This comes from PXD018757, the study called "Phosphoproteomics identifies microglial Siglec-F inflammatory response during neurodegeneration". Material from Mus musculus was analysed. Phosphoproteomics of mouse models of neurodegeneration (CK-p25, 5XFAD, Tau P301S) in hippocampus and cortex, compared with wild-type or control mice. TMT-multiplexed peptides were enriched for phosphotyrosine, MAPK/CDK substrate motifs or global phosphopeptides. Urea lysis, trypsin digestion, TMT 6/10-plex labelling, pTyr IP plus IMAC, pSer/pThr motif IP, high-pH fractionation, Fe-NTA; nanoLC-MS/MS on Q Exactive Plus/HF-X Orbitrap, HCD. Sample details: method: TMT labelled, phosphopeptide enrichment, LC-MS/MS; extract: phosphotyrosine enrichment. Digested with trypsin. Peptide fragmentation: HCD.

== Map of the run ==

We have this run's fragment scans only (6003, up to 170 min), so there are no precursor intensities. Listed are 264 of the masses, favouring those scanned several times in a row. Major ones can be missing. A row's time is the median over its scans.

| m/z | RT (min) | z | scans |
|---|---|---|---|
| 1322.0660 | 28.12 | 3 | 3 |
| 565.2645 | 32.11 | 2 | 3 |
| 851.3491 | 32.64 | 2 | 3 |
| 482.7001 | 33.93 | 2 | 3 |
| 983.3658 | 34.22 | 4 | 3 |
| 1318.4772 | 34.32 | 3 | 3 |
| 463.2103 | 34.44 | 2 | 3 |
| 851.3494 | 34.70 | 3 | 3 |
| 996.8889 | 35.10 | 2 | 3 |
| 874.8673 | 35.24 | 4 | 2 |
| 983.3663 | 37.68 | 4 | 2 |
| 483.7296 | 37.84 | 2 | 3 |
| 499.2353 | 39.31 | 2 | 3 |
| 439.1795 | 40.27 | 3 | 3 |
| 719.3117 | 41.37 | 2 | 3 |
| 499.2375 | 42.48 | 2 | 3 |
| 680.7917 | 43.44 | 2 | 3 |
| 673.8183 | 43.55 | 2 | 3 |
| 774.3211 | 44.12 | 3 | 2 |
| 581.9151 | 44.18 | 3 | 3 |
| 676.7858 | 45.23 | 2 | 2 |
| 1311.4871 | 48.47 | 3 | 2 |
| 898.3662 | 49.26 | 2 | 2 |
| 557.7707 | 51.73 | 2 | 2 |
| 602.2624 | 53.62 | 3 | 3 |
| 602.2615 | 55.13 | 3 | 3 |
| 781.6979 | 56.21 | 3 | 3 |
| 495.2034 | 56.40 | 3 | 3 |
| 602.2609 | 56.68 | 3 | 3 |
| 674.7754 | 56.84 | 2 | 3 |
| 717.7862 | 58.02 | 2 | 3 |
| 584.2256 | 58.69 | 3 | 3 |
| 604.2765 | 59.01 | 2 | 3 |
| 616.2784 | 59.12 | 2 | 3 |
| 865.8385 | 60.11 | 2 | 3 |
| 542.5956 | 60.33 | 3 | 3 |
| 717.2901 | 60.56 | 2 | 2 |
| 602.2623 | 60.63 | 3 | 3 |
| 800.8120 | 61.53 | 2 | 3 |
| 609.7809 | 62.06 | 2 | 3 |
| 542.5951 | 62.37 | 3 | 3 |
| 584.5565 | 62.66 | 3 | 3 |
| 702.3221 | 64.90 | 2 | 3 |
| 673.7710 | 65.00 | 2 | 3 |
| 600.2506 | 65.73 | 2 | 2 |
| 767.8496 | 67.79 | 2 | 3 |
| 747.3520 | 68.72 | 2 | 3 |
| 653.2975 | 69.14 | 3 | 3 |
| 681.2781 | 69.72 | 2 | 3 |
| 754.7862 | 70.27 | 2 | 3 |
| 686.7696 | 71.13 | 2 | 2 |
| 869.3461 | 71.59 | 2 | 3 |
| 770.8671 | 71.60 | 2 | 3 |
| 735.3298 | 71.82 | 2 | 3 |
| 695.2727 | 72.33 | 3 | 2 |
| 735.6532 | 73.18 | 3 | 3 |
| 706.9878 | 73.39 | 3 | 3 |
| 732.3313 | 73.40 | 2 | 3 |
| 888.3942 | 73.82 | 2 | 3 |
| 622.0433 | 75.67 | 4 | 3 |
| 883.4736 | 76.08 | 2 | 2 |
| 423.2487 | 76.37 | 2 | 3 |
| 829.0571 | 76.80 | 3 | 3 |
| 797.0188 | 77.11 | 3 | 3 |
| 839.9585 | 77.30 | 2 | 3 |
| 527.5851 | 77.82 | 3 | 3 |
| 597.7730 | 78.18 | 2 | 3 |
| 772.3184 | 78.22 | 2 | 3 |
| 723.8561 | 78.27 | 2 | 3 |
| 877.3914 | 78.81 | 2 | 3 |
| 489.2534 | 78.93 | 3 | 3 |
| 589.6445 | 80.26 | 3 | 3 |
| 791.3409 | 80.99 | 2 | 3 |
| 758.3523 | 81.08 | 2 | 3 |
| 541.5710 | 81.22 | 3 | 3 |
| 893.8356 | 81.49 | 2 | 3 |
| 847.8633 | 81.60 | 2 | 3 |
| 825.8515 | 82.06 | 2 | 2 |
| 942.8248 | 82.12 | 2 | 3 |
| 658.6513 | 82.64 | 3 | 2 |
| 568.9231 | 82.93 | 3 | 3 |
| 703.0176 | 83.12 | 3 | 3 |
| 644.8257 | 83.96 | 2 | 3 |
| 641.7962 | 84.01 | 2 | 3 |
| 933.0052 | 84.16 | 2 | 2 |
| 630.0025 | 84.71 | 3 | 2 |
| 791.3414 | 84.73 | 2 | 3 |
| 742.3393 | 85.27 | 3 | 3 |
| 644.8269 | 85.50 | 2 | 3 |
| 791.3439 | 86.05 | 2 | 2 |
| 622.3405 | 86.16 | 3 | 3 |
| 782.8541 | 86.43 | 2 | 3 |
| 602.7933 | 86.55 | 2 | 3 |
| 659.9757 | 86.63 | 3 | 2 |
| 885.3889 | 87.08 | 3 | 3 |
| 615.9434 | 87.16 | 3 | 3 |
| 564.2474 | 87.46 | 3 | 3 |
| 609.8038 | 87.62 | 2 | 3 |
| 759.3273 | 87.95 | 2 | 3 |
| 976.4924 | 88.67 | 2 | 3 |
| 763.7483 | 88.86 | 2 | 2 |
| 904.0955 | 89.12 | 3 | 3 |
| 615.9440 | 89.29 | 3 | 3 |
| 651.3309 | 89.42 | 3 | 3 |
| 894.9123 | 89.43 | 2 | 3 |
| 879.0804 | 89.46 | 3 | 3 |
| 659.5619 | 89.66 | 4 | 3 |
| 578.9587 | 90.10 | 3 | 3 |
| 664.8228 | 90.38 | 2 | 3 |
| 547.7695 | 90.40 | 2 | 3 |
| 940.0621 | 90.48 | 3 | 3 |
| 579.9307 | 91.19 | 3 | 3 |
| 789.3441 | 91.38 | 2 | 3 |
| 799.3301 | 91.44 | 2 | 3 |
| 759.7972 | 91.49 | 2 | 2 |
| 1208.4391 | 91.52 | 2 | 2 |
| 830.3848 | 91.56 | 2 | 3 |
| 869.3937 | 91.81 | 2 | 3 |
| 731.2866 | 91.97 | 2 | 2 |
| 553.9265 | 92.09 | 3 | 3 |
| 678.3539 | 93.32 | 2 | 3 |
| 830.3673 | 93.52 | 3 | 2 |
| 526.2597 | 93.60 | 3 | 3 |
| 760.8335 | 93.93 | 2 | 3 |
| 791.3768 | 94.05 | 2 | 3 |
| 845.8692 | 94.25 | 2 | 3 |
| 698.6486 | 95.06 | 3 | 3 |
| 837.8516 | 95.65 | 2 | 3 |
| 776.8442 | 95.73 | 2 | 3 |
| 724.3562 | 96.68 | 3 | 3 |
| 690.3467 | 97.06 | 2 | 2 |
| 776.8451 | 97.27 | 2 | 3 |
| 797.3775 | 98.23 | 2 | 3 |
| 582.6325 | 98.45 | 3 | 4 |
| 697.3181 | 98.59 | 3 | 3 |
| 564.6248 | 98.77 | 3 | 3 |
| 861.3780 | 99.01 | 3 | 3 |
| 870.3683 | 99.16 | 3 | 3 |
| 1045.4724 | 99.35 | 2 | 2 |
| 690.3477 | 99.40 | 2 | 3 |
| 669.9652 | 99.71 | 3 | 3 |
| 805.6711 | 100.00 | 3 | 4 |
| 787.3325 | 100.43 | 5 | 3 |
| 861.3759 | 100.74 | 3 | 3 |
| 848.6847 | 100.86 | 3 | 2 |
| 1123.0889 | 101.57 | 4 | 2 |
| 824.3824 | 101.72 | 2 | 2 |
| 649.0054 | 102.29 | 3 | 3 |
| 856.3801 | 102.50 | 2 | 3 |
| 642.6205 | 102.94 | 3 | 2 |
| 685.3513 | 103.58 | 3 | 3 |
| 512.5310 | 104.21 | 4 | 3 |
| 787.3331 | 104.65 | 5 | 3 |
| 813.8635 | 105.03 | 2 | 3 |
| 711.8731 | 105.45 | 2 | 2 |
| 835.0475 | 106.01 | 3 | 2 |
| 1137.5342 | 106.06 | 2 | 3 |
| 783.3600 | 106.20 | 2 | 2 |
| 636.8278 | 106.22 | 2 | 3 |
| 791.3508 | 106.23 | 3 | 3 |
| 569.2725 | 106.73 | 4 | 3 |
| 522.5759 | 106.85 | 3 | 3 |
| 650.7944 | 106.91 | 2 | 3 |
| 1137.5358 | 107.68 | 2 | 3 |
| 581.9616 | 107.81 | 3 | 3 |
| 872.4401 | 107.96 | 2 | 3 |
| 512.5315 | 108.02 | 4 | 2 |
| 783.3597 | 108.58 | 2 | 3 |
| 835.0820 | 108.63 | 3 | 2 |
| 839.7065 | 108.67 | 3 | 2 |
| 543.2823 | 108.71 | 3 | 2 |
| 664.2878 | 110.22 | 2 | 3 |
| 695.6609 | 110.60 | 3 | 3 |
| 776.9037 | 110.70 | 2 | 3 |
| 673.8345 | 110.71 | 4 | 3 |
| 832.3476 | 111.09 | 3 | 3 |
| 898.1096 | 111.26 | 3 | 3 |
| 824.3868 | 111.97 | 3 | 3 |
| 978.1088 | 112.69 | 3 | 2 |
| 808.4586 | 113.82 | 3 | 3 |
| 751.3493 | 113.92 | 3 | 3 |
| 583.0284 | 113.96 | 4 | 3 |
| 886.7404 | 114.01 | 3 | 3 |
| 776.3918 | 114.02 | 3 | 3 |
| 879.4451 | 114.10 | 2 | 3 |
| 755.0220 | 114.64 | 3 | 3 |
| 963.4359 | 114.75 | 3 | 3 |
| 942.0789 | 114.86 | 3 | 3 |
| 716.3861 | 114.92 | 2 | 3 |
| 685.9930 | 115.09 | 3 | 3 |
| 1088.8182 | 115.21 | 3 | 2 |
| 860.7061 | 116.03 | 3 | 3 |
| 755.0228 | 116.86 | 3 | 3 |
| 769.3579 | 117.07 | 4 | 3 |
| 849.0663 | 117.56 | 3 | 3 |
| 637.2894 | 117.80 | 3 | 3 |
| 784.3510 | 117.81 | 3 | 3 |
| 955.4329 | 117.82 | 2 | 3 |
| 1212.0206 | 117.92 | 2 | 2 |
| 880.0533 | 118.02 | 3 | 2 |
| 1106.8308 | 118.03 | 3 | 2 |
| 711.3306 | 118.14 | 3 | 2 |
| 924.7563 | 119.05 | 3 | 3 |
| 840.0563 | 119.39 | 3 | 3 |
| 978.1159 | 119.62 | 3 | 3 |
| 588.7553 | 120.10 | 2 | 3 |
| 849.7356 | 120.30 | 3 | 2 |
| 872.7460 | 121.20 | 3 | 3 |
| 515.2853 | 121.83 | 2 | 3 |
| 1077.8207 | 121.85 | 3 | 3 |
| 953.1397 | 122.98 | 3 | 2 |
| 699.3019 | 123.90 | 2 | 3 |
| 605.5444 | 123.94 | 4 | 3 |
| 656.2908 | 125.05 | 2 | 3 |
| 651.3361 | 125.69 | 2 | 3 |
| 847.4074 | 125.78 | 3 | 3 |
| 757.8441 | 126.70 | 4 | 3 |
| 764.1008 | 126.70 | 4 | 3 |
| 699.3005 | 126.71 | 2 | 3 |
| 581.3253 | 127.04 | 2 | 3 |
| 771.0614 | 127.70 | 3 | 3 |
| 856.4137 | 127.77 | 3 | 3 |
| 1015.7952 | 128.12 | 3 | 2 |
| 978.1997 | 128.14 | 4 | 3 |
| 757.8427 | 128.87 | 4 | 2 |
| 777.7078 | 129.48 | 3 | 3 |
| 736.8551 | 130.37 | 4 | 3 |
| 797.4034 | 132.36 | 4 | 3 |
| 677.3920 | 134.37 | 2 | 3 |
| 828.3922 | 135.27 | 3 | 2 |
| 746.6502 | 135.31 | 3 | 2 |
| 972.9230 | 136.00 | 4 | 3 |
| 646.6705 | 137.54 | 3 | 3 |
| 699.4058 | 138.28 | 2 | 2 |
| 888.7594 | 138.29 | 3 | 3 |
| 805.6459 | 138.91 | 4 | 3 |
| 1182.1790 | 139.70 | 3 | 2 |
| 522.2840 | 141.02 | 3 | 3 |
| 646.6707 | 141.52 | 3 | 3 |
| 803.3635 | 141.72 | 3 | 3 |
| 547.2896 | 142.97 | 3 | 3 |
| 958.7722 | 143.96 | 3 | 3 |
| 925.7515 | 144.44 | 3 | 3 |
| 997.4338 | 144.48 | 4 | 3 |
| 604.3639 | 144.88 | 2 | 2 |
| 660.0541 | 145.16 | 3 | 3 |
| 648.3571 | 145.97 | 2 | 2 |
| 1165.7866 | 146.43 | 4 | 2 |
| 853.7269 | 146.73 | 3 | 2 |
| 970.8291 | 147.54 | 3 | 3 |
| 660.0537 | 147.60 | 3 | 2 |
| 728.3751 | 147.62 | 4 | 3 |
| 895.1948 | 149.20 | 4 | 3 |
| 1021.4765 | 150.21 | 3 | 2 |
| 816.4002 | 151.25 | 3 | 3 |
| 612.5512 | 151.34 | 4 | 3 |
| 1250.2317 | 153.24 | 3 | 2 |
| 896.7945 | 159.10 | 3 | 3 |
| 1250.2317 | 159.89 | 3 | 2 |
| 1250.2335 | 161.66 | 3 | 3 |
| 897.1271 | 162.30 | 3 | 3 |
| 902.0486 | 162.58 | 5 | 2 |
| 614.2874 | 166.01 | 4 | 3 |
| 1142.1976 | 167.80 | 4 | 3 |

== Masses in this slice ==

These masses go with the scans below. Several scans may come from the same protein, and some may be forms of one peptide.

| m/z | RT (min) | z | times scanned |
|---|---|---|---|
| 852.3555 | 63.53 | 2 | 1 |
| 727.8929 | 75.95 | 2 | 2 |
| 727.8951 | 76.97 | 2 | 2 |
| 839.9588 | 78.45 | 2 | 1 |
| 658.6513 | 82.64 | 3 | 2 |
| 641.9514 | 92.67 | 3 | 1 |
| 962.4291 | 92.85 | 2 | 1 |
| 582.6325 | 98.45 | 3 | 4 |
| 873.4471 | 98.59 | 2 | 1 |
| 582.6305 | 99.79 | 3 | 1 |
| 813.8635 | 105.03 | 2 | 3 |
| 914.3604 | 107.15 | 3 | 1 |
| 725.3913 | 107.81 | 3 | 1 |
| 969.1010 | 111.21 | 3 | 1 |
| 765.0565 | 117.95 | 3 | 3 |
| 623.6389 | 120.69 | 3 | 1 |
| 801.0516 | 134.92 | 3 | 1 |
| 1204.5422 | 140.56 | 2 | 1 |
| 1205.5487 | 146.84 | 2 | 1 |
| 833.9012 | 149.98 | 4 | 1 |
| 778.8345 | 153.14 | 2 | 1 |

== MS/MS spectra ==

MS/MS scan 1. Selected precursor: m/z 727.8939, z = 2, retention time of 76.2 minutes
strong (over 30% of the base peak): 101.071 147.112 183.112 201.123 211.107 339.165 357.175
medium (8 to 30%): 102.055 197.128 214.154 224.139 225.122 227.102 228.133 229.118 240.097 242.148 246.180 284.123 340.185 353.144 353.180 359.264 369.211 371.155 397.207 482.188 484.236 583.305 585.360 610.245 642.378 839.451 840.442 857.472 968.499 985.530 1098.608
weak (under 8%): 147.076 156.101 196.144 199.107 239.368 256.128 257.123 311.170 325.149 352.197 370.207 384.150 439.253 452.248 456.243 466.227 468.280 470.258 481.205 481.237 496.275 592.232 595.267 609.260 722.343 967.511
Peak assignments:
y3+	468.28
y6+	839.45
y7+	967.51
b5+	857.47
b5-NH3+	840.44
b6-H2O+	968.50
immonium Q	101.07
immonium E	102.06
Best hit: [TMT6plex]-EQQIEEHRR as its M+1 isotope (0.30)
From: Drebrin (Dbn1, Q9QXS6), if the peptide is right

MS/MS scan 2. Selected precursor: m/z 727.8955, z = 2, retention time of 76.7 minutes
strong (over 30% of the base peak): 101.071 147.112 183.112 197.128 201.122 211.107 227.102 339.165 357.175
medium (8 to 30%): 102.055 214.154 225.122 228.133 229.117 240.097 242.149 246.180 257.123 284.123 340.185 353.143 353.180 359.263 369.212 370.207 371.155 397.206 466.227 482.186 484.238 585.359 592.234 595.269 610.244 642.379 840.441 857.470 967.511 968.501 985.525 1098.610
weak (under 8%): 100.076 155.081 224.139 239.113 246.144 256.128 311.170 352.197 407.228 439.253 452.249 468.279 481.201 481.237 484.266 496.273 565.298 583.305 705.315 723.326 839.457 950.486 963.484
Peak assignments: none made
Best hit: not identified

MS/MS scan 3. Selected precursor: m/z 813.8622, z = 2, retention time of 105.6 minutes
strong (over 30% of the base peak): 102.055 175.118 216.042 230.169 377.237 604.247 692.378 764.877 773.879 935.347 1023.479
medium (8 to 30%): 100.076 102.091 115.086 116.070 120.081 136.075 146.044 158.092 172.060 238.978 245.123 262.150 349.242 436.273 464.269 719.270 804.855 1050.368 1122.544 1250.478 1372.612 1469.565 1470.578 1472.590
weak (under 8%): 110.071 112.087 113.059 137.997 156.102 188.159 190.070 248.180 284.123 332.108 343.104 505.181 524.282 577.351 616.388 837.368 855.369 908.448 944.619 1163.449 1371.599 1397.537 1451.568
Peak assignments:
y1+	175.12
y2+	262.15
y3+	505.18
y4+	604.25
y5+	719.27
y7+	935.35
y8+	1050.37
y9+	1163.45
y10+	1250.48
b1+	377.24
b2+	464.27
b3+	577.35
b4+	692.38
b6+	908.45
b7+	1023.48
b8+	1122.54
y1-NH3+	158.09
y2-NH3+	245.12
a1+	349.24
a2+	436.27
precursor-H3PO4++	764.88
precursor-H2O++	804.86
int(DSE)	332.11
int(VY[Phospho])	343.10
immonium E	102.06
immonium R-NH3	112.09
immonium F	120.08
immonium Y	136.08
immonium Y(ph)	216.04
tag ion	230.17
Best hit: [TMT6plex]-FSLDSEDVY[Phospho]SR (0.99)
From: SH3 and multiple ankyrin repeat domains protein 2 (Shank2, Q80Z38)

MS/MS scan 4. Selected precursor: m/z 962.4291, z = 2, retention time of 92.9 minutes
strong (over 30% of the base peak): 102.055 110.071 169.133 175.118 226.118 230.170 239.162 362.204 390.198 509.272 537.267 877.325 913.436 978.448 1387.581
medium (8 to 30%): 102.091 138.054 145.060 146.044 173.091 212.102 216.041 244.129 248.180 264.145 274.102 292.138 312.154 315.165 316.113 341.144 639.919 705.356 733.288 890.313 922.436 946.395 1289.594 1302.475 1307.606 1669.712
Peak assignments:
y1+	175.12
y5+	733.29
y7+	946.40
y12+	1387.58
b1+	390.20
b2+	537.27
b4+	705.36
b7+	978.45
a1+	362.20
a2+	509.27
precursor-H3PO4++	913.44
int(ASD)	274.10
immonium E	102.06
immonium Y(ph)	216.04
tag ion	230.17
Best hit: [TMT6plex]-C[Carbamidomethyl]FPAASDVNSVY[Phospho]ER (0.90)
From: SH3 and multiple ankyrin repeat domains protein 2 (Shank2, Q80Z38)

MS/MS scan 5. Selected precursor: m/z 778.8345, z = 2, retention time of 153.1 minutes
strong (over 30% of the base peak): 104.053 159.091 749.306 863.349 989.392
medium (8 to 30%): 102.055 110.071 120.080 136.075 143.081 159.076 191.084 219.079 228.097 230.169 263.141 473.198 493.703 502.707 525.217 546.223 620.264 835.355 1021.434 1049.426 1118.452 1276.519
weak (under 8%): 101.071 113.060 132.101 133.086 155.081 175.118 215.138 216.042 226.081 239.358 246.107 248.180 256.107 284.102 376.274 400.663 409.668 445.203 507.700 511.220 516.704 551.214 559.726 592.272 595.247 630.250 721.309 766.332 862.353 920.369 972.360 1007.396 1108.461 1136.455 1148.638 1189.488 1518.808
Peak assignments:
y1+	132.10
y2+	263.14
b1+	473.20
b2+	620.26
b3+	749.31
b4+	863.35
b5+	1049.43
b6+	1136.46
y8-NH3+	920.37
b6-H2O+	1118.45
b7-H2O+	1189.49
b8-H2O+	1276.52
a1+	445.20
a2+	592.27
a3+	721.31
a4+	835.36
a5+	1021.43
a6+	1108.46
int(SA)	159.08
int(SM-CO)	191.08
int(SM)	219.08
int(SAS-H2O)	228.10
int(SAS)	246.11
immonium E	102.06
immonium M	104.05
immonium F	120.08
immonium Y	136.08
immonium W	159.09
immonium Y(ph)	216.04
tag ion	230.17
Best hit: [TMT6plex]-Y[Phospho]FENWSASMI (0.99)
From: Cytochrome c oxidase subunit 2 (Mtco2, P00405)

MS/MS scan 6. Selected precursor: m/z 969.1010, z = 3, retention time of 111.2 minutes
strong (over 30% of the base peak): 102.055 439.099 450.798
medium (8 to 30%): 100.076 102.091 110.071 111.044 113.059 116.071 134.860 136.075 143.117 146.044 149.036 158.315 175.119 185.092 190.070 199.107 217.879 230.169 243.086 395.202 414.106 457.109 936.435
Peak assignments: none made
Best hit: unassigned

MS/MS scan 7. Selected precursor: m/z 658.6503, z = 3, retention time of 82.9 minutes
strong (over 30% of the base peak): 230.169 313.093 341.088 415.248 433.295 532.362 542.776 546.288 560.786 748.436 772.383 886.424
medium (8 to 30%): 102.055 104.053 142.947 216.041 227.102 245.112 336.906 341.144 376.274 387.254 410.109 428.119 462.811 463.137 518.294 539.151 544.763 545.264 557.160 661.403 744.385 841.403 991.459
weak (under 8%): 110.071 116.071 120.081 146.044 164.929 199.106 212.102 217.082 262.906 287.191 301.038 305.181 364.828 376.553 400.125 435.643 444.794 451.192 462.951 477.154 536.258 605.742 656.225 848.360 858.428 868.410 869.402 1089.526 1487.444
Peak assignments:
y1+	376.27
y2+	433.30
y3+	532.36
y4+	661.40
y5+	748.44
y6+	991.46
y7++	544.76
b1+	287.19
b2+	415.25
b3+	546.29
b5+	772.38
b6+	886.42
b6-H2O+	868.41
b6-NH3+	869.40
a2+	387.25
a3+	518.29
a5+	744.39
a6+	858.43
int(PE-CO)	199.11
int(NP)	212.10
int(SE)	217.08
int(PE)	227.10
int(PY[Phospho]-CO)	313.09
int(PY[Phospho])	341.09
int(PEN)	341.14
int(PY[Phospho]S-H2O)	410.11
int(PY[Phospho]S)	428.12
int(PY[Phospho]SE)	557.16
int(PY[Phospho]SEV)	656.23
immonium E	102.06
immonium M	104.05
immonium Y(ph)	216.04
tag ion	230.17
Best hit: [TMT6plex]-GQMPENPY[Phospho]SEVGK[TMT6plex] (0.99)
From: SH3 and multiple ankyrin repeat domains protein 2 (Shank2, Q80Z38)

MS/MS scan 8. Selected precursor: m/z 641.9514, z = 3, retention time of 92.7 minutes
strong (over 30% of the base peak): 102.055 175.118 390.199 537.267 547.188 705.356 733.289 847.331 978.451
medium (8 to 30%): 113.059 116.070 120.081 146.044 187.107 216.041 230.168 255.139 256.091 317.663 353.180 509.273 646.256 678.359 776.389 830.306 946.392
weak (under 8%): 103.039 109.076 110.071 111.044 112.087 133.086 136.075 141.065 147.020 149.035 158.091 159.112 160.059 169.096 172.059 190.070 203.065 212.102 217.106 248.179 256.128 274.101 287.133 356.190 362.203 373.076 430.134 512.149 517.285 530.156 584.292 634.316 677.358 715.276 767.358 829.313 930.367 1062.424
Same neutral mass as scan 4, at another charge and at about the same time. Recurring here: that scan's b1+, b2+, b4+, b7+, y1+, y5+ and y7+.
Peak assignments:
y1+	175.12
y3+	547.19
y3++	274.10
y4+	646.26
y5+	733.29
y6+	847.33
y7+	946.39
b1+	390.20
b2+	537.27
b3+	634.32
b4+	705.36
b5+	776.39
b7+	978.45
y1-NH3+	158.09
y2-NH3+	287.13
y5-H2O+	715.28
y6-H2O+	829.31
y6-NH3+	830.31
a1+	362.20
a2+	509.27
a4+	677.36
int(SV-CO)	159.11
int(PA)	169.10
int(SV)	187.11
int(SD)	203.07
int(Y[Phospho]E)	373.08
int(SVY[Phospho])	430.13
immonium E	102.06
immonium R-NH3	112.09
immonium F	120.08
immonium Y	136.08
immonium Y(ph)	216.04
tag ion	230.17
Best hit: [TMT6plex]-C[Carbamidomethyl]FPAASDVNSVY[Phospho]ER (0.99)
From: SH3 and multiple ankyrin repeat domains protein 2 (Shank2, Q80Z38)

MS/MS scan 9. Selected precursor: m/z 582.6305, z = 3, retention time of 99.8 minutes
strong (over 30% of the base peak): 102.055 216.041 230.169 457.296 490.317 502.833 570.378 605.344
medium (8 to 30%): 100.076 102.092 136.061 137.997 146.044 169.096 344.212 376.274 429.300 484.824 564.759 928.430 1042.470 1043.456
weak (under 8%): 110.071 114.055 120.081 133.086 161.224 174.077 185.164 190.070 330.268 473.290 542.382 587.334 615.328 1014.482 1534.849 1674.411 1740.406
Peak assignments:
y1+	376.27
y2+	490.32
y3+	605.34
b1+	344.21
b2+	457.30
b3+	570.38
b5+	928.43
b6+	1042.47
y2-NH3+	473.29
y3-H2O+	587.33
a2+	429.30
a3+	542.38
a6+	1014.48
immonium Y(ph)	216.04
tag ion	230.17
Best hit: [TMT6plex]-NLIY[Phospho]DNVDNK[TMT6plex] (0.99)
From: Plakophilin-3 (Pkp3, Q9QY23)

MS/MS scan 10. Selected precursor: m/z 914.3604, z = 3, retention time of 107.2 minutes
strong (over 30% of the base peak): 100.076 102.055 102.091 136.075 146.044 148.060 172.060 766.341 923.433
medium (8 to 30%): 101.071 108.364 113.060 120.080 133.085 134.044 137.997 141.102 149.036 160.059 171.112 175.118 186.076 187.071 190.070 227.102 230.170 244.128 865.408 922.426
Peak assignments: none made
Best hit: no peptide assigned

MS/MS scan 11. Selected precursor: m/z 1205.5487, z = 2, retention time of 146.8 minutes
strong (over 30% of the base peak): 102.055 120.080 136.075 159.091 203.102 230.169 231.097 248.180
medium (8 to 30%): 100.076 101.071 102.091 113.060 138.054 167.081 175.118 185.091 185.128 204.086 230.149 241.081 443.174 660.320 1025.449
Peak assignments: none made
Best hit: unassigned

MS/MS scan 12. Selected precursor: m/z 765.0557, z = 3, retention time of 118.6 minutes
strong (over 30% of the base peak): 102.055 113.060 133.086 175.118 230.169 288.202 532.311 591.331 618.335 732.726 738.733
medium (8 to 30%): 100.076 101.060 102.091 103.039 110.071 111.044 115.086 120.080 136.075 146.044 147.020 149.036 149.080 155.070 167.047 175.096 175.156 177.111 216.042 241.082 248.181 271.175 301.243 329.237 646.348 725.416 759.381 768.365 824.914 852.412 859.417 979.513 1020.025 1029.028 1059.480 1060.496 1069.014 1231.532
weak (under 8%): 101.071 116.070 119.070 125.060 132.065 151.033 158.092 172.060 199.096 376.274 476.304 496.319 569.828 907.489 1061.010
Peak assignments:
y1+	175.12
y2+	288.20
y6+	646.35
y9+	1059.48
b1+	329.24
b2+	476.30
b3+	591.33
b5++	532.31
y1-NH3+	158.09
y2-NH3+	271.18
b11-NH3++	859.42
a1+	301.24
precursor-NH3+++	759.38
immonium E	102.06
immonium F	120.08
immonium Y	136.08
immonium Y(ph)	216.04
tag ion	230.17
Best hit: [TMT6plex]-VFDK[TMT6plex]DGNGY[Phospho]ISAAELR (0.98)
From: Calmodulin-1 (Calm1, P0DP26)

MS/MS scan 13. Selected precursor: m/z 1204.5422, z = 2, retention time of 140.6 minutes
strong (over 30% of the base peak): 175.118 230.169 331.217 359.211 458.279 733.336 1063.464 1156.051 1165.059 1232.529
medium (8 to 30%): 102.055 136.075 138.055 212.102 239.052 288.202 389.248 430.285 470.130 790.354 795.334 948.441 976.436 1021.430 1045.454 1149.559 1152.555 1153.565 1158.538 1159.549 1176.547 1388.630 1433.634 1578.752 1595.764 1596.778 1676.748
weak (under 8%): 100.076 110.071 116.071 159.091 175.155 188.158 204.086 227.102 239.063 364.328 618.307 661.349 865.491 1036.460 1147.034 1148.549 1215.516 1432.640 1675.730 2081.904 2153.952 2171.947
Peak assignments:
y1+	175.12
y2+	288.20
y3+	389.25
y5+	795.33
y7+	1021.43
y9+	1232.53
y11+	1432.64
y13+	1675.73
b1+	359.21
b2+	458.28
b3+	618.31
b4+	733.34
b5+	790.35
b6+	976.44
b7+	1063.46
b8+	1176.55
y9-NH3+	1215.52
b7-H2O+	1045.45
b8-H2O+	1158.54
a1+	331.22
a2+	430.29
a6+	948.44
a8+	1148.55
int(PN)	212.10
int(PE)	227.10
immonium E	102.06
immonium Y	136.08
immonium W	159.09
tag ion	230.17
a8+ isotope	1149.56
b8-H2O+ isotope	1159.55
Best hit: [TMT6plex]-EVC[Carbamidomethyl]DGWSLPNPEYY[Phospho]TLR (0.65); alternatively [TMT6plex]-EVC[Carbamidomethyl]DGWSLPNPEY[Phospho]YTLR (0.30)
The site of the modification is ambiguous.
From: Engulfment and cell motility protein 2 (Elmo2, Q8BHL5)

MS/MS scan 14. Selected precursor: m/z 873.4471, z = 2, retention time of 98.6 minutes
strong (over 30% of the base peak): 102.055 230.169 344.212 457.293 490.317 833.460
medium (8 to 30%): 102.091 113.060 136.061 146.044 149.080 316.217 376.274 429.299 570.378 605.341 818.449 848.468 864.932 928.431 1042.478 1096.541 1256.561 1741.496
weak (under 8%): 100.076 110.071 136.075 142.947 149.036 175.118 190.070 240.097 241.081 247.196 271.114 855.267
The same neutral mass as scan 9, in a different charge state. Shared peaks include that scan's b1+, b2+, b3+, b5+, b6+, y1+, y2+ and y3+.
Peak assignments:
y1+	376.27
y2+	490.32
y3+	605.34
y5+	818.45
b1+	344.21
b2+	457.29
b3+	570.38
b5+	928.43
b6+	1042.48
b8+	1256.56
a1+	316.22
a2+	429.30
precursor-NH3++	864.93
immonium Y	136.08
tag ion	230.17
Best hit: [TMT6plex]-NLIY[Phospho]DNVDNK[TMT6plex] (0.99)
From: Plakophilin-3 (Pkp3, Q9QY23)

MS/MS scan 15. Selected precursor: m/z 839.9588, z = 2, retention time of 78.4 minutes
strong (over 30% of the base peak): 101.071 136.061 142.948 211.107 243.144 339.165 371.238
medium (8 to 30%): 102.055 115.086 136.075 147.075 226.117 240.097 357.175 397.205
Peak assignments: none made
Best hit: unassigned

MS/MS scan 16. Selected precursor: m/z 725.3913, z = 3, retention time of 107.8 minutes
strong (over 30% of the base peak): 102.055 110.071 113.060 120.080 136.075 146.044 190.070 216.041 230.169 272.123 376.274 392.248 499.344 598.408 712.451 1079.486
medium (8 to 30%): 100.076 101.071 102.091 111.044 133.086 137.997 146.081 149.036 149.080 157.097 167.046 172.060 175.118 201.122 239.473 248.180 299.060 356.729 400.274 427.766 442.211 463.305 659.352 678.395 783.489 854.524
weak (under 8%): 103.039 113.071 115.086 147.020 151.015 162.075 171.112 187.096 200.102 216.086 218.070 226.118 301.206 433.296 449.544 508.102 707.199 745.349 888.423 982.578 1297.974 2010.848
Peak assignments:
y1+	376.27
y2+	463.31
y4+	678.40
y7+	1079.49
b1+	301.21
b2+	400.27
b3+	499.34
b4+	598.41
b5+	712.45
b6+	783.49
b7+	854.52
b8+	982.58
immonium Q	101.07
immonium Y	136.08
immonium Y(ph)	216.04
tag ion	230.17
Best hit: [TMT6plex]-AVVVNAAQLASY[Phospho]SQSK[TMT6plex] (0.95)
From: Mitochondrial 2-oxoglutarate/malate carrier protein (Slc25a11, Q9CR62)

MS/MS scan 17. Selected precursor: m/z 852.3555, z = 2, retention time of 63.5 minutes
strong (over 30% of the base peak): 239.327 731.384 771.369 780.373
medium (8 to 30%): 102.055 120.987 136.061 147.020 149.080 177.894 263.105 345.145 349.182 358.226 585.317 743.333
Peak assignments: none made
Best hit: no peptide assigned

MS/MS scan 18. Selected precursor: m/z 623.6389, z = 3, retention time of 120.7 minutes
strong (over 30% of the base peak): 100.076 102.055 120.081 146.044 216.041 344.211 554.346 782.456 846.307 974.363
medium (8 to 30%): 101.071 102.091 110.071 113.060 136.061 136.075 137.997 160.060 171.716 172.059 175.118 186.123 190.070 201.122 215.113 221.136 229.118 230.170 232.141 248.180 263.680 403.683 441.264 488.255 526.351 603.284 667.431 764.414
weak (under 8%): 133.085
Peak assignments:
y1+	175.12
y2+	232.14
y4+	488.26
y5+	603.28
y6+	846.31
y8+	974.36
b1+	344.21
b2+	441.26
b3+	554.35
b4+	667.43
b5+	782.46
y2-NH3+	215.11
a3+	526.35
int(LD-CO)	201.12
int(LD)	229.12
immonium Q	101.07
immonium Y	136.08
immonium Y(ph)	216.04
tag ion	230.17
Best hit: [TMT6plex]-NPLLDLGAY[Phospho]DQQGR (0.99)
From: Nuclear pore membrane glycoprotein 210 (Nup210, Q9QY81)

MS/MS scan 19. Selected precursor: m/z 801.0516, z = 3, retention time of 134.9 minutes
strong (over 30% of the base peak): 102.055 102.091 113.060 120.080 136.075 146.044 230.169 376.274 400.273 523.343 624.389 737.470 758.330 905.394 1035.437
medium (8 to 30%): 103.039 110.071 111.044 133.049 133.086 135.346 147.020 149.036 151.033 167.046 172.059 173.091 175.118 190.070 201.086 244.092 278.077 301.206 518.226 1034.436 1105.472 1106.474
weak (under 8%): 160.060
Peak assignments:
y1+	376.27
y2+	523.34
y3+	624.39
y4+	737.47
b1+	301.21
b2+	400.27
b4+	758.33
b5+	905.39
b6+	1034.44
b7+	1105.47
int(EA-CO)	173.09
int(EA)	201.09
int(NE)	244.09
immonium E	102.06
immonium F	120.08
immonium Y	136.08
tag ion	230.17
b6+ isotope	1035.44
b7+ isotope	1106.47
Best hit: [TMT6plex]-AVY[Phospho]DFEAAEDNELTFK[TMT6plex] as its M+1 isotope (0.98)
From: Signal transducing adapter molecule 1 (Stam, P70297)

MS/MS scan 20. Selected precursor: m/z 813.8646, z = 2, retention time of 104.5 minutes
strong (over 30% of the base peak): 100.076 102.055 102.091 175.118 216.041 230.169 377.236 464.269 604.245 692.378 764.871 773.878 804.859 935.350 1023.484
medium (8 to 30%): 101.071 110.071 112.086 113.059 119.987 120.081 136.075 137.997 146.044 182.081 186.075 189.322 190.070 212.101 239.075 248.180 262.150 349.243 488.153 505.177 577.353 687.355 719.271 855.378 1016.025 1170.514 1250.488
Same precursor as scan 3. Recurring here: that scan's b7+, y1+, y2+, y3+, y4+, y5+, y7+ and y10+.
Peak assignments:
y1+	175.12
y2+	262.15
y3+	505.18
y4+	604.25
y5+	719.27
y7+	935.35
y10+	1250.49
b1+	377.24
b2+	464.27
b3+	577.35
b4+	692.38
b7+	1023.48
y3-NH3+	488.15
a1+	349.24
precursor-H3PO4++	764.87
precursor-H2O++	804.86
immonium E	102.06
immonium R-NH3	112.09
immonium F	120.08
immonium Y	136.08
immonium Y(ph)	216.04
tag ion	230.17
Best hit: [TMT6plex]-FSLDSEDVY[Phospho]SR (0.99)
From: SH3 and multiple ankyrin repeat domains protein 2 (Shank2, Q80Z38)

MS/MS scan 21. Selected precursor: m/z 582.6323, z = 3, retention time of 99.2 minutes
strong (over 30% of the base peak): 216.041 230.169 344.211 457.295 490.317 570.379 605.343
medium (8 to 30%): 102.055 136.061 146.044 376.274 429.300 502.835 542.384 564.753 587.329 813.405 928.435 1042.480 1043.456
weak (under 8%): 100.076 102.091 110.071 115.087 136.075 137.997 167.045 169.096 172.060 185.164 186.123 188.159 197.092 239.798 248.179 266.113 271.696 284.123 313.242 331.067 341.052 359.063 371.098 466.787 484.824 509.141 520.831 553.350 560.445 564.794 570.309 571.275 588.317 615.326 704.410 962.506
The same neutral mass as scan 14, in a different charge state. The peaks in common include that scan's b1+, b2+, b3+, b5+, b6+, y1+, y2+ and y3+.
Peak assignments:
y1+	376.27
y2+	490.32
y3+	605.34
y4+	704.41
b1+	344.21
b2+	457.30
b3+	570.38
b4+	813.41
b5+	928.44
b6+	1042.48
y3-H2O+	587.33
y3-NH3+	588.32
b3-NH3+	553.35
a2+	429.30
a3+	542.38
int(Y[Phospho]D-CO)	331.07
int(Y[Phospho]D)	359.06
immonium Y	136.08
immonium Y(ph)	216.04
tag ion	230.17
Best hit: [TMT6plex]-NLIY[Phospho]DNVDNK[TMT6plex] (0.99)
From: Plakophilin-3 (Pkp3, Q9QY23)

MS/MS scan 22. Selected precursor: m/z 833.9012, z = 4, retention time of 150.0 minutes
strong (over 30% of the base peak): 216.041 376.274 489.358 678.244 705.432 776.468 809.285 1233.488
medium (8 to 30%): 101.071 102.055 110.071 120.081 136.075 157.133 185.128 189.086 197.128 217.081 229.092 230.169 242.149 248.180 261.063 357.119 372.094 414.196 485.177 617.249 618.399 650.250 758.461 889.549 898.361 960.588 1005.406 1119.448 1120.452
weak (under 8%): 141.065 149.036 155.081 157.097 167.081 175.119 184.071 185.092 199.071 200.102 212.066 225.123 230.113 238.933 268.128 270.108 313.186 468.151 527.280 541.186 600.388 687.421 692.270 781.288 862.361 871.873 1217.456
Peak assignments: none made
Best hit: not identified

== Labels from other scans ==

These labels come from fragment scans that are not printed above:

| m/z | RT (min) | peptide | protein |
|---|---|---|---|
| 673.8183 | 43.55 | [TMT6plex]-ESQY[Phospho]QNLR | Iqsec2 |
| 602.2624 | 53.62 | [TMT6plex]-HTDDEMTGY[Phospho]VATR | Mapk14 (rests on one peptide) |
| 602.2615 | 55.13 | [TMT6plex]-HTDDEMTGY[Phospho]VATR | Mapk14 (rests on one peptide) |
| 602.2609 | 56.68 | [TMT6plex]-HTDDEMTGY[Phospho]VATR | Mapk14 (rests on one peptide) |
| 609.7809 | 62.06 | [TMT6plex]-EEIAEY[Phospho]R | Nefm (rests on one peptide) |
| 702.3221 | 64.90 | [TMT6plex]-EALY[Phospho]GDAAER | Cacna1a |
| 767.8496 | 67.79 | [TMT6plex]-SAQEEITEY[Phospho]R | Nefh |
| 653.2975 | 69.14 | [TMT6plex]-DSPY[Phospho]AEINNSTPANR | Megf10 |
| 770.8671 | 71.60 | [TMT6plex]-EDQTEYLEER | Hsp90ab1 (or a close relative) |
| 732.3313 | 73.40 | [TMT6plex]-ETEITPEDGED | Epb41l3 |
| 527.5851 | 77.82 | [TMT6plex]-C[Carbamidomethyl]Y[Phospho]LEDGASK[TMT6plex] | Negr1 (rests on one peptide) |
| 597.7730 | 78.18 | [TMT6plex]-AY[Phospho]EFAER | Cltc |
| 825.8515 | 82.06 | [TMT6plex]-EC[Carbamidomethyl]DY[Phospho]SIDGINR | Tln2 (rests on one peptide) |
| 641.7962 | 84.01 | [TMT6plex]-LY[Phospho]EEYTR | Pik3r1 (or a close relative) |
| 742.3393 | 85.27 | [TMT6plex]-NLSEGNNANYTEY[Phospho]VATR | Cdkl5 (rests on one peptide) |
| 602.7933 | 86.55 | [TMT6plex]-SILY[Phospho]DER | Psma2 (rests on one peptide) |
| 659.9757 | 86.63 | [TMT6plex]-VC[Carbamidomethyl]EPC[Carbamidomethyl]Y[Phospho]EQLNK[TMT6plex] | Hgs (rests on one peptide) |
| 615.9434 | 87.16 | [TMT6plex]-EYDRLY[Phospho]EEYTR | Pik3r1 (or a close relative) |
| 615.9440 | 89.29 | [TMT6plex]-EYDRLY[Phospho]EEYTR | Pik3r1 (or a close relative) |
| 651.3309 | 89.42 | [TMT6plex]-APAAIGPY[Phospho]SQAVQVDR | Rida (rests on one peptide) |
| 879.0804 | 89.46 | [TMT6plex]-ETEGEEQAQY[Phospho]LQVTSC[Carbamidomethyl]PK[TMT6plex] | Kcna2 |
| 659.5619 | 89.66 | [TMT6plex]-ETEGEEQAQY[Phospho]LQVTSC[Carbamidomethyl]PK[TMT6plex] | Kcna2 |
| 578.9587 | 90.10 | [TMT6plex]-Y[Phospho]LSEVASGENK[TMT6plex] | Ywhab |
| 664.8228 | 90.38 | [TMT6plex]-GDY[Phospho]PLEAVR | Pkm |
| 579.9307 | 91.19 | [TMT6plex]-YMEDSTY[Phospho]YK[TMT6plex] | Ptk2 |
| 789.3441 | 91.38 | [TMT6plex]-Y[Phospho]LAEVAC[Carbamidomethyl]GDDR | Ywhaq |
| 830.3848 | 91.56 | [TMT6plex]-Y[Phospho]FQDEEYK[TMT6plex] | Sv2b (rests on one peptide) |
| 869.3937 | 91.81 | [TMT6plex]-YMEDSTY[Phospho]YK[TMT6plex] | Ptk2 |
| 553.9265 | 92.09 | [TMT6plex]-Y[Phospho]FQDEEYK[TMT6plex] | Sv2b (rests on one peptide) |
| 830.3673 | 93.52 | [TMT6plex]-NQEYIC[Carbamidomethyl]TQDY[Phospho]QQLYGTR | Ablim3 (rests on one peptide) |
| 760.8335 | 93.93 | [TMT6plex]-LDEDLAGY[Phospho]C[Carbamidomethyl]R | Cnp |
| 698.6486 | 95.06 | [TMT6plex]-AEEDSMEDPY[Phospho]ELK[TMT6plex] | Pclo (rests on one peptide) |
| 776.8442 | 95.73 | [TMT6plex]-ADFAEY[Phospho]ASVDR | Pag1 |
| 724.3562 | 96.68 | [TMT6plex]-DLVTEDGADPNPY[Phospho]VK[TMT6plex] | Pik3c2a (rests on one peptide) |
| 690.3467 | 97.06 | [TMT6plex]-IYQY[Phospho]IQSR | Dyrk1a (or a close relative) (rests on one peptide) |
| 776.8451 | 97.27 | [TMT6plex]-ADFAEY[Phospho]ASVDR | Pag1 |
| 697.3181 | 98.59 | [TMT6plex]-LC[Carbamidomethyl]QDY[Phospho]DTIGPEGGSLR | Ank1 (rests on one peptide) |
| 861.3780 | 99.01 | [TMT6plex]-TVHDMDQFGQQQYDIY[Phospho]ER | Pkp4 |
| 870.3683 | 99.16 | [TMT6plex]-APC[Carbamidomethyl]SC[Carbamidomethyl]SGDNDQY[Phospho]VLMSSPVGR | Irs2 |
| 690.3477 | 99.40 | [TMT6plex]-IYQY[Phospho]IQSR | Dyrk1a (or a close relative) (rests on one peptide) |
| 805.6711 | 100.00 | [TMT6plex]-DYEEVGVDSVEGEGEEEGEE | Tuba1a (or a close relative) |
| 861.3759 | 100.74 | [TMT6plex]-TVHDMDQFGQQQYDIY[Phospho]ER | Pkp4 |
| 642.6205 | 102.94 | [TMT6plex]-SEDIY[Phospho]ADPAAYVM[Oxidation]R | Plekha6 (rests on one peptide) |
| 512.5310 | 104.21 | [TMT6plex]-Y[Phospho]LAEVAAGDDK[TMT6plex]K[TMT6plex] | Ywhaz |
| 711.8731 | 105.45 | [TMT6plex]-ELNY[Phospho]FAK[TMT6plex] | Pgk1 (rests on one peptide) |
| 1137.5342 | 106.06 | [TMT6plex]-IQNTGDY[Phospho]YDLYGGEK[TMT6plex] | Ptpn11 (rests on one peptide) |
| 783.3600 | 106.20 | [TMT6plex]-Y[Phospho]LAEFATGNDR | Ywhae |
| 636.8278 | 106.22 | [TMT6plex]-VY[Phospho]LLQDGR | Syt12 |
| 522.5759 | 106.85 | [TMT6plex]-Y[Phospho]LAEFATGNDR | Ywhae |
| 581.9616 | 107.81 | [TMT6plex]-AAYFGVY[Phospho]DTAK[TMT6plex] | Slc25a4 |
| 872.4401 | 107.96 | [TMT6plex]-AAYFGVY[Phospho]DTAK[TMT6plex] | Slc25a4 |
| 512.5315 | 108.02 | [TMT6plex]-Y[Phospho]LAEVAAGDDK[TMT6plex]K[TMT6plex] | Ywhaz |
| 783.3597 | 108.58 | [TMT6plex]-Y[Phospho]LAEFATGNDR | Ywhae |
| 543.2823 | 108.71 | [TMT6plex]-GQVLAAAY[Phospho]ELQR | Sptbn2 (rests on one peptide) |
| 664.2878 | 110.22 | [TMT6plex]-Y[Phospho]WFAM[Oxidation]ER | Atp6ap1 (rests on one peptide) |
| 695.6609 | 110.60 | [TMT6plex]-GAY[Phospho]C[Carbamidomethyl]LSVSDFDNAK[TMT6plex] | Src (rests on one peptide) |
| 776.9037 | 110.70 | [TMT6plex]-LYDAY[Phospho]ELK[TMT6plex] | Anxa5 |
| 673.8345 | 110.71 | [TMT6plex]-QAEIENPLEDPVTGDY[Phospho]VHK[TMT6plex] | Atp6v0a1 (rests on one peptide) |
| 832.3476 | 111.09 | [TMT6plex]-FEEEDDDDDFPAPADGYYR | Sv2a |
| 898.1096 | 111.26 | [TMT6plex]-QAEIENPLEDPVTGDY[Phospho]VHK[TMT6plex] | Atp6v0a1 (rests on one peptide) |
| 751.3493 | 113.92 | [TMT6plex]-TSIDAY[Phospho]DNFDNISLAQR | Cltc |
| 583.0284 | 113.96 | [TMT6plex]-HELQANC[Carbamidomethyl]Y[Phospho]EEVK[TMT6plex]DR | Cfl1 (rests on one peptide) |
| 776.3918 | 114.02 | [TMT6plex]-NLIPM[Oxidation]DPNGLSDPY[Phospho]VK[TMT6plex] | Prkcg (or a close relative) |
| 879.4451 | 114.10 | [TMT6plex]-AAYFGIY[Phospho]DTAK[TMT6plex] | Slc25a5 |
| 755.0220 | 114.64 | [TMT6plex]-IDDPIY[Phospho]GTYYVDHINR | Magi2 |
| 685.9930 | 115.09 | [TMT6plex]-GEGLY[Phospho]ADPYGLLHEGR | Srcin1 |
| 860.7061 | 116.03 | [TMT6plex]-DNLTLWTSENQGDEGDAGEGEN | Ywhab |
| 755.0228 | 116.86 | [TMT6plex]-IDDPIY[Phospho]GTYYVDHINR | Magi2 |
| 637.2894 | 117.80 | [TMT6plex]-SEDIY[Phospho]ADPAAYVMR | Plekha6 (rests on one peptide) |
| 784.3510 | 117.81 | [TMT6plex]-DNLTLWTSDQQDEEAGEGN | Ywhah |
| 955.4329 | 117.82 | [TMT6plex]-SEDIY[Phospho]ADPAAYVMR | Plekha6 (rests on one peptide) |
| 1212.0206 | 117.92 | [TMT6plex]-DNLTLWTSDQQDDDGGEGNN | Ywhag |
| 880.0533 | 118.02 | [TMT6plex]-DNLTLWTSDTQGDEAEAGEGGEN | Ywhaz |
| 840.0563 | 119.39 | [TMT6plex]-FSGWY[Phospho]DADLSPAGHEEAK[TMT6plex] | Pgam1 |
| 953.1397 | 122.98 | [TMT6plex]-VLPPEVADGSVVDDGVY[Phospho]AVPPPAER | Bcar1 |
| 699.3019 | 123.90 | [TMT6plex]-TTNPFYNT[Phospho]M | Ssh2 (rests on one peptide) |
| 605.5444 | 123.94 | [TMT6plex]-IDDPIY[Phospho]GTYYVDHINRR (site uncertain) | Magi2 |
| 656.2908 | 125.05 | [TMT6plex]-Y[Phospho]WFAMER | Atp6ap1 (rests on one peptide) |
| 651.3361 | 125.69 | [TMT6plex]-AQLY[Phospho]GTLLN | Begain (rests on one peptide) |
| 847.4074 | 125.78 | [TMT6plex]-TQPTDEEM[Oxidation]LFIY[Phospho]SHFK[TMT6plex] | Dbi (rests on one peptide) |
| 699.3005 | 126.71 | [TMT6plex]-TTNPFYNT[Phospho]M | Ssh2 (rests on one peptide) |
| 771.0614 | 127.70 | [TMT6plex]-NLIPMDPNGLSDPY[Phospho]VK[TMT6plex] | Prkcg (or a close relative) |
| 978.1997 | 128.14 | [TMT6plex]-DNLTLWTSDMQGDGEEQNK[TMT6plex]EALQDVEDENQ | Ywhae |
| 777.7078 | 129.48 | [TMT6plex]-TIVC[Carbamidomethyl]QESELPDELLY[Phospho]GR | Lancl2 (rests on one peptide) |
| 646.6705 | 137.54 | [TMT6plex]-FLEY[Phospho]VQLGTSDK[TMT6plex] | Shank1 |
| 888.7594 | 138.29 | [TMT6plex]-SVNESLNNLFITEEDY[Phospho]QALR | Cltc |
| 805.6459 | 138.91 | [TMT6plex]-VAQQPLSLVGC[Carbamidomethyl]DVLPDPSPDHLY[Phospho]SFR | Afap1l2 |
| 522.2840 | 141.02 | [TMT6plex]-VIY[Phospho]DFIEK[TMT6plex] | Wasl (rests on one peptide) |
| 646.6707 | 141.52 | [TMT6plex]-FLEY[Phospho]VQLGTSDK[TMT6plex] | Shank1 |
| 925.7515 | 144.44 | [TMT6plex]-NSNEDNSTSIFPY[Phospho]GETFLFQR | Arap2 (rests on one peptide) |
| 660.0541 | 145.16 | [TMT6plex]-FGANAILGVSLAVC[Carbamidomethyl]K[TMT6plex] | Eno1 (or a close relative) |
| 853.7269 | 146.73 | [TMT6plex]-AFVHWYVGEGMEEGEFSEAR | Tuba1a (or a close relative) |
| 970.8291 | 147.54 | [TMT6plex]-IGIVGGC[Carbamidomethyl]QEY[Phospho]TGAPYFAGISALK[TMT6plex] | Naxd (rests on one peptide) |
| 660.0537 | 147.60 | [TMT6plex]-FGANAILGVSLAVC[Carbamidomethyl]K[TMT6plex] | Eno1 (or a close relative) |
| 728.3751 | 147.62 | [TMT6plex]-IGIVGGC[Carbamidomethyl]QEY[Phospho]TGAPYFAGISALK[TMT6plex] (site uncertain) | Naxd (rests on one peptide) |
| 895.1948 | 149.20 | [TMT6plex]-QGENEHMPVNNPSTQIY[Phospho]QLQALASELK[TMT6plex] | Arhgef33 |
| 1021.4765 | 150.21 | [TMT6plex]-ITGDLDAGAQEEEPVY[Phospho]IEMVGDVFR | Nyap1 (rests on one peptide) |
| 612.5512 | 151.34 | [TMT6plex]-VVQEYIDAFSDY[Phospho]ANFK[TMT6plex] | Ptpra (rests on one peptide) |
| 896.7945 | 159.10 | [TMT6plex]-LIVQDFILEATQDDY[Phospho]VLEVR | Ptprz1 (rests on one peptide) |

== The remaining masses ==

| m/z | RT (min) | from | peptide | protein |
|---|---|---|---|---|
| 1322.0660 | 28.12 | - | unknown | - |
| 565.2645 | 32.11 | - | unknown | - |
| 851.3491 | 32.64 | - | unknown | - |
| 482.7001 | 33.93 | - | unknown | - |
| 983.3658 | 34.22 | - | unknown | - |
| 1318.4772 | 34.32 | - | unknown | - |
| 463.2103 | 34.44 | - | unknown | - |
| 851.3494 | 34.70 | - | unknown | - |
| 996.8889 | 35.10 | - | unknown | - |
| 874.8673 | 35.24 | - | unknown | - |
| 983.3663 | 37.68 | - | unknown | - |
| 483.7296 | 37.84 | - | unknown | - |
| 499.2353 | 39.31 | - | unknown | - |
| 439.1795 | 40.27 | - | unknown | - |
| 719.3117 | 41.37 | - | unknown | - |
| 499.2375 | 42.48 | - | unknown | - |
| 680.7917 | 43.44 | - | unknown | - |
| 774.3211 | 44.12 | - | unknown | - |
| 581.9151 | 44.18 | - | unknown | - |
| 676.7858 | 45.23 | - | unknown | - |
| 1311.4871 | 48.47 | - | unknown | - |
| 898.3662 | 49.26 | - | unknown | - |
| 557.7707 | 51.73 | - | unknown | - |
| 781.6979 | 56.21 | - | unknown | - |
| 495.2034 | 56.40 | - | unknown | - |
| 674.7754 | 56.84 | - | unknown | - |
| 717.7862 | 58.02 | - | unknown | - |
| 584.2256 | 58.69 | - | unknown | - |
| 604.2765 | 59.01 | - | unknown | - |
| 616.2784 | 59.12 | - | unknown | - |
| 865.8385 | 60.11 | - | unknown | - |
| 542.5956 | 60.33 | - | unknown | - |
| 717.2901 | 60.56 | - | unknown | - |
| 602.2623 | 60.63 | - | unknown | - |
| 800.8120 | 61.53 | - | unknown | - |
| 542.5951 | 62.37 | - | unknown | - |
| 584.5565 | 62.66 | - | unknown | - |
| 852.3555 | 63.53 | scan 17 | unknown | - |
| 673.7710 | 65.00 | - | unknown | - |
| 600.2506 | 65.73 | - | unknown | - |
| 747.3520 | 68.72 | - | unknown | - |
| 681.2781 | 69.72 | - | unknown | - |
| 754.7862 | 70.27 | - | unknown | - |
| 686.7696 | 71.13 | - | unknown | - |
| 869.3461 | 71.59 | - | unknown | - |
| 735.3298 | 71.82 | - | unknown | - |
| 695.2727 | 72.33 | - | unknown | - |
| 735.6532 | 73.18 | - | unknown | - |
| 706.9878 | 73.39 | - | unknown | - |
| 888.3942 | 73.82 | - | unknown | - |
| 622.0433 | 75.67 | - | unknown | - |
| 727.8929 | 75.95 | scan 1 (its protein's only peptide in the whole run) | [TMT6plex]-EQQIEEHRR as its M+1 isotope (only a guess) | Dbn1, if the peptide is right (rests on one peptide) |
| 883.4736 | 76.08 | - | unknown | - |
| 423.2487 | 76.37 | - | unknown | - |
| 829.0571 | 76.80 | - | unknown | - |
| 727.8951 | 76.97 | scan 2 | unknown | - |
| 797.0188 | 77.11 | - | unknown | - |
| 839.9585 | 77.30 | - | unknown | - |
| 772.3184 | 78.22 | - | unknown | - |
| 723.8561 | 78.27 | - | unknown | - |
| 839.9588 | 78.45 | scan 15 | unknown | - |
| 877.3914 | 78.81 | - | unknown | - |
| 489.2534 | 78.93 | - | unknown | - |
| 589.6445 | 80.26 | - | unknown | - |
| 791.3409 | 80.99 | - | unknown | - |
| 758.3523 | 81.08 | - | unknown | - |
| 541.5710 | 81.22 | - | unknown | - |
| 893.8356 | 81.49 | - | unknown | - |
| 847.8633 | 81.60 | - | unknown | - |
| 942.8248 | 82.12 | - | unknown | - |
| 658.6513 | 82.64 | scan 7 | [TMT6plex]-GQMPENPY[Phospho]SEVGK[TMT6plex] | Shank2 |
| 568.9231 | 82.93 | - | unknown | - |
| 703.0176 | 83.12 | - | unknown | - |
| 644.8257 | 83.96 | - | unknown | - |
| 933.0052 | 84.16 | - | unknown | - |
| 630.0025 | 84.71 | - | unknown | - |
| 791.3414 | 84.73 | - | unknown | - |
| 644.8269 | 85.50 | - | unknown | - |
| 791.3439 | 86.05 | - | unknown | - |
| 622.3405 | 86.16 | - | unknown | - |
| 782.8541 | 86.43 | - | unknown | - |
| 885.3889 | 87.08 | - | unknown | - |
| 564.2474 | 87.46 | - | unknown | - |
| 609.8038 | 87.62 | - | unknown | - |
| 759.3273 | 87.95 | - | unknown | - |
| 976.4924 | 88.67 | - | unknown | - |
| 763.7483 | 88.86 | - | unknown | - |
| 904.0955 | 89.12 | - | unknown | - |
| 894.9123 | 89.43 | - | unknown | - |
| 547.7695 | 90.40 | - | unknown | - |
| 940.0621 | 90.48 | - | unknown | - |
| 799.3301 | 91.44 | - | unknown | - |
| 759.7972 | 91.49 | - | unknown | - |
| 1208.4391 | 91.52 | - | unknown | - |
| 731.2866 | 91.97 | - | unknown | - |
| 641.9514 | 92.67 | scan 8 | [TMT6plex]-C[Carbamidomethyl]FPAASDVNSVY[Phospho]ER | Shank2 |
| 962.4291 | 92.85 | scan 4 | [TMT6plex]-C[Carbamidomethyl]FPAASDVNSVY[Phospho]ER | Shank2 |
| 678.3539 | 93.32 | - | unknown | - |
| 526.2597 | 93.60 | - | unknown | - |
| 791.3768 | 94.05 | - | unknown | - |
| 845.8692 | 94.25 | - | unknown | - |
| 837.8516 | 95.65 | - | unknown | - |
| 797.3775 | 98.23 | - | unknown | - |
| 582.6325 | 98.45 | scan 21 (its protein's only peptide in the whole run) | [TMT6plex]-NLIY[Phospho]DNVDNK[TMT6plex] | Pkp3 (rests on one peptide) |
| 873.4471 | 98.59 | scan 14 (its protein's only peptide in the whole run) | [TMT6plex]-NLIY[Phospho]DNVDNK[TMT6plex] | Pkp3 (rests on one peptide) |
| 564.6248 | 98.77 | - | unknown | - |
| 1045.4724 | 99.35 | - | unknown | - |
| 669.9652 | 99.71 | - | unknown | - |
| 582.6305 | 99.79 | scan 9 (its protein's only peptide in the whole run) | [TMT6plex]-NLIY[Phospho]DNVDNK[TMT6plex] | Pkp3 (rests on one peptide) |
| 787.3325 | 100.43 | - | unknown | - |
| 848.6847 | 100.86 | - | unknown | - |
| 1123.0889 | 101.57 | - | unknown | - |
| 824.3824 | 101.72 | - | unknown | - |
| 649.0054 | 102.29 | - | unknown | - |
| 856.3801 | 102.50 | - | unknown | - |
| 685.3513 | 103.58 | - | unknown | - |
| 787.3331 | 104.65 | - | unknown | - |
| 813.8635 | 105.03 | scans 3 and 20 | [TMT6plex]-FSLDSEDVY[Phospho]SR | Shank2 |
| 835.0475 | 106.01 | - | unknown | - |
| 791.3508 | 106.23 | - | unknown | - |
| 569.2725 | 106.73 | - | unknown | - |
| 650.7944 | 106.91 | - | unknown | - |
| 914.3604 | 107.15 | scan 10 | unknown | - |
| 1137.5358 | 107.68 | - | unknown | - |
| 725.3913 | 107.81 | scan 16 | [TMT6plex]-AVVVNAAQLASY[Phospho]SQSK[TMT6plex] | Slc25a11 |
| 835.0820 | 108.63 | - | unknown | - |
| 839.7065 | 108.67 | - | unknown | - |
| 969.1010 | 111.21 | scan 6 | unknown | - |
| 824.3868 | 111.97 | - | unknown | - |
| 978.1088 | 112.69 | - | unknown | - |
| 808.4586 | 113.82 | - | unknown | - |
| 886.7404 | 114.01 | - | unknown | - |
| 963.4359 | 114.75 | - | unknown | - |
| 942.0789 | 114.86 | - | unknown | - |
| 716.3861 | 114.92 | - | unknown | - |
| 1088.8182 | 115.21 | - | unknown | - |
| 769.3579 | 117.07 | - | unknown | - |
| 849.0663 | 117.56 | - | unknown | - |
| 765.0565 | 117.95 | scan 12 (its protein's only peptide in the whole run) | [TMT6plex]-VFDK[TMT6plex]DGNGY[Phospho]ISAAELR | Calm1 (rests on one peptide) |
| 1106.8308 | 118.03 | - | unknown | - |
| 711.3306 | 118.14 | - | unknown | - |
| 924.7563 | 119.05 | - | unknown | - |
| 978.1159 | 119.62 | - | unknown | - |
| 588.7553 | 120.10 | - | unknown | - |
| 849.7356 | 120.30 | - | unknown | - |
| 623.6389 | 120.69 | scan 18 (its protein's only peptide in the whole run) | [TMT6plex]-NPLLDLGAY[Phospho]DQQGR | Nup210 (rests on one peptide) |
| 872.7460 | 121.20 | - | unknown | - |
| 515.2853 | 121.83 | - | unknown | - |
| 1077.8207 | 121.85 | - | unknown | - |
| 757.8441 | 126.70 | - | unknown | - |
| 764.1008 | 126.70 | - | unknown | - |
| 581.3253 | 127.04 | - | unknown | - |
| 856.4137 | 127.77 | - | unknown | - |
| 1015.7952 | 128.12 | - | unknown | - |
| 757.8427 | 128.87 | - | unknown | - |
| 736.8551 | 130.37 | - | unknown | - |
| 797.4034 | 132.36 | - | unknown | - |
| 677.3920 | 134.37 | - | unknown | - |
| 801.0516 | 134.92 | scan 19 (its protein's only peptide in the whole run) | [TMT6plex]-AVY[Phospho]DFEAAEDNELTFK[TMT6plex] as its M+1 isotope | Stam (rests on one peptide) |
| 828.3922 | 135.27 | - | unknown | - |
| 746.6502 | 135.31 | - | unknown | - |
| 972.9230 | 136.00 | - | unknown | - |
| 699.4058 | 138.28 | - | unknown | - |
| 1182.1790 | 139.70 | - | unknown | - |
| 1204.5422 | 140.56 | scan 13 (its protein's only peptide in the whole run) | [TMT6plex]-EVC[Carbamidomethyl]DGWSLPNPEYY[Phospho]TLR (site uncertain) | Elmo2 (rests on one peptide) |
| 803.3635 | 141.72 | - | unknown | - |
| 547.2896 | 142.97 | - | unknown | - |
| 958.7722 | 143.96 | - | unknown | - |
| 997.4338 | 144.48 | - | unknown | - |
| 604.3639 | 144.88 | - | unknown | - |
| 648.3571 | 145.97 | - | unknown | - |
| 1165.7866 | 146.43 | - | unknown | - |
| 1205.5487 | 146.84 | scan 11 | unknown | - |
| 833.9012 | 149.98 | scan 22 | unknown | - |
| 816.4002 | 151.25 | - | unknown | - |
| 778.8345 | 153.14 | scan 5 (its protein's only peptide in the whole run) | [TMT6plex]-Y[Phospho]FENWSASMI | Mtco2 (rests on one peptide) |
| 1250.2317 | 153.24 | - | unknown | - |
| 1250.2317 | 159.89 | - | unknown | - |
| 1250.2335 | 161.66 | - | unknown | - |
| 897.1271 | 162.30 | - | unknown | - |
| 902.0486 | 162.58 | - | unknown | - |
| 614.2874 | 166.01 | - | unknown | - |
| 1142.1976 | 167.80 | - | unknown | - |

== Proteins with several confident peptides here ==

- Scans 3, 4, 7, 8 and 20: 3 peptides of SH3 and multiple ankyrin repeat domains protein 2 (Shank2, Q80Z38). These scans cover residues 430-443, 585-595 and 608-620 of its 1476 residues.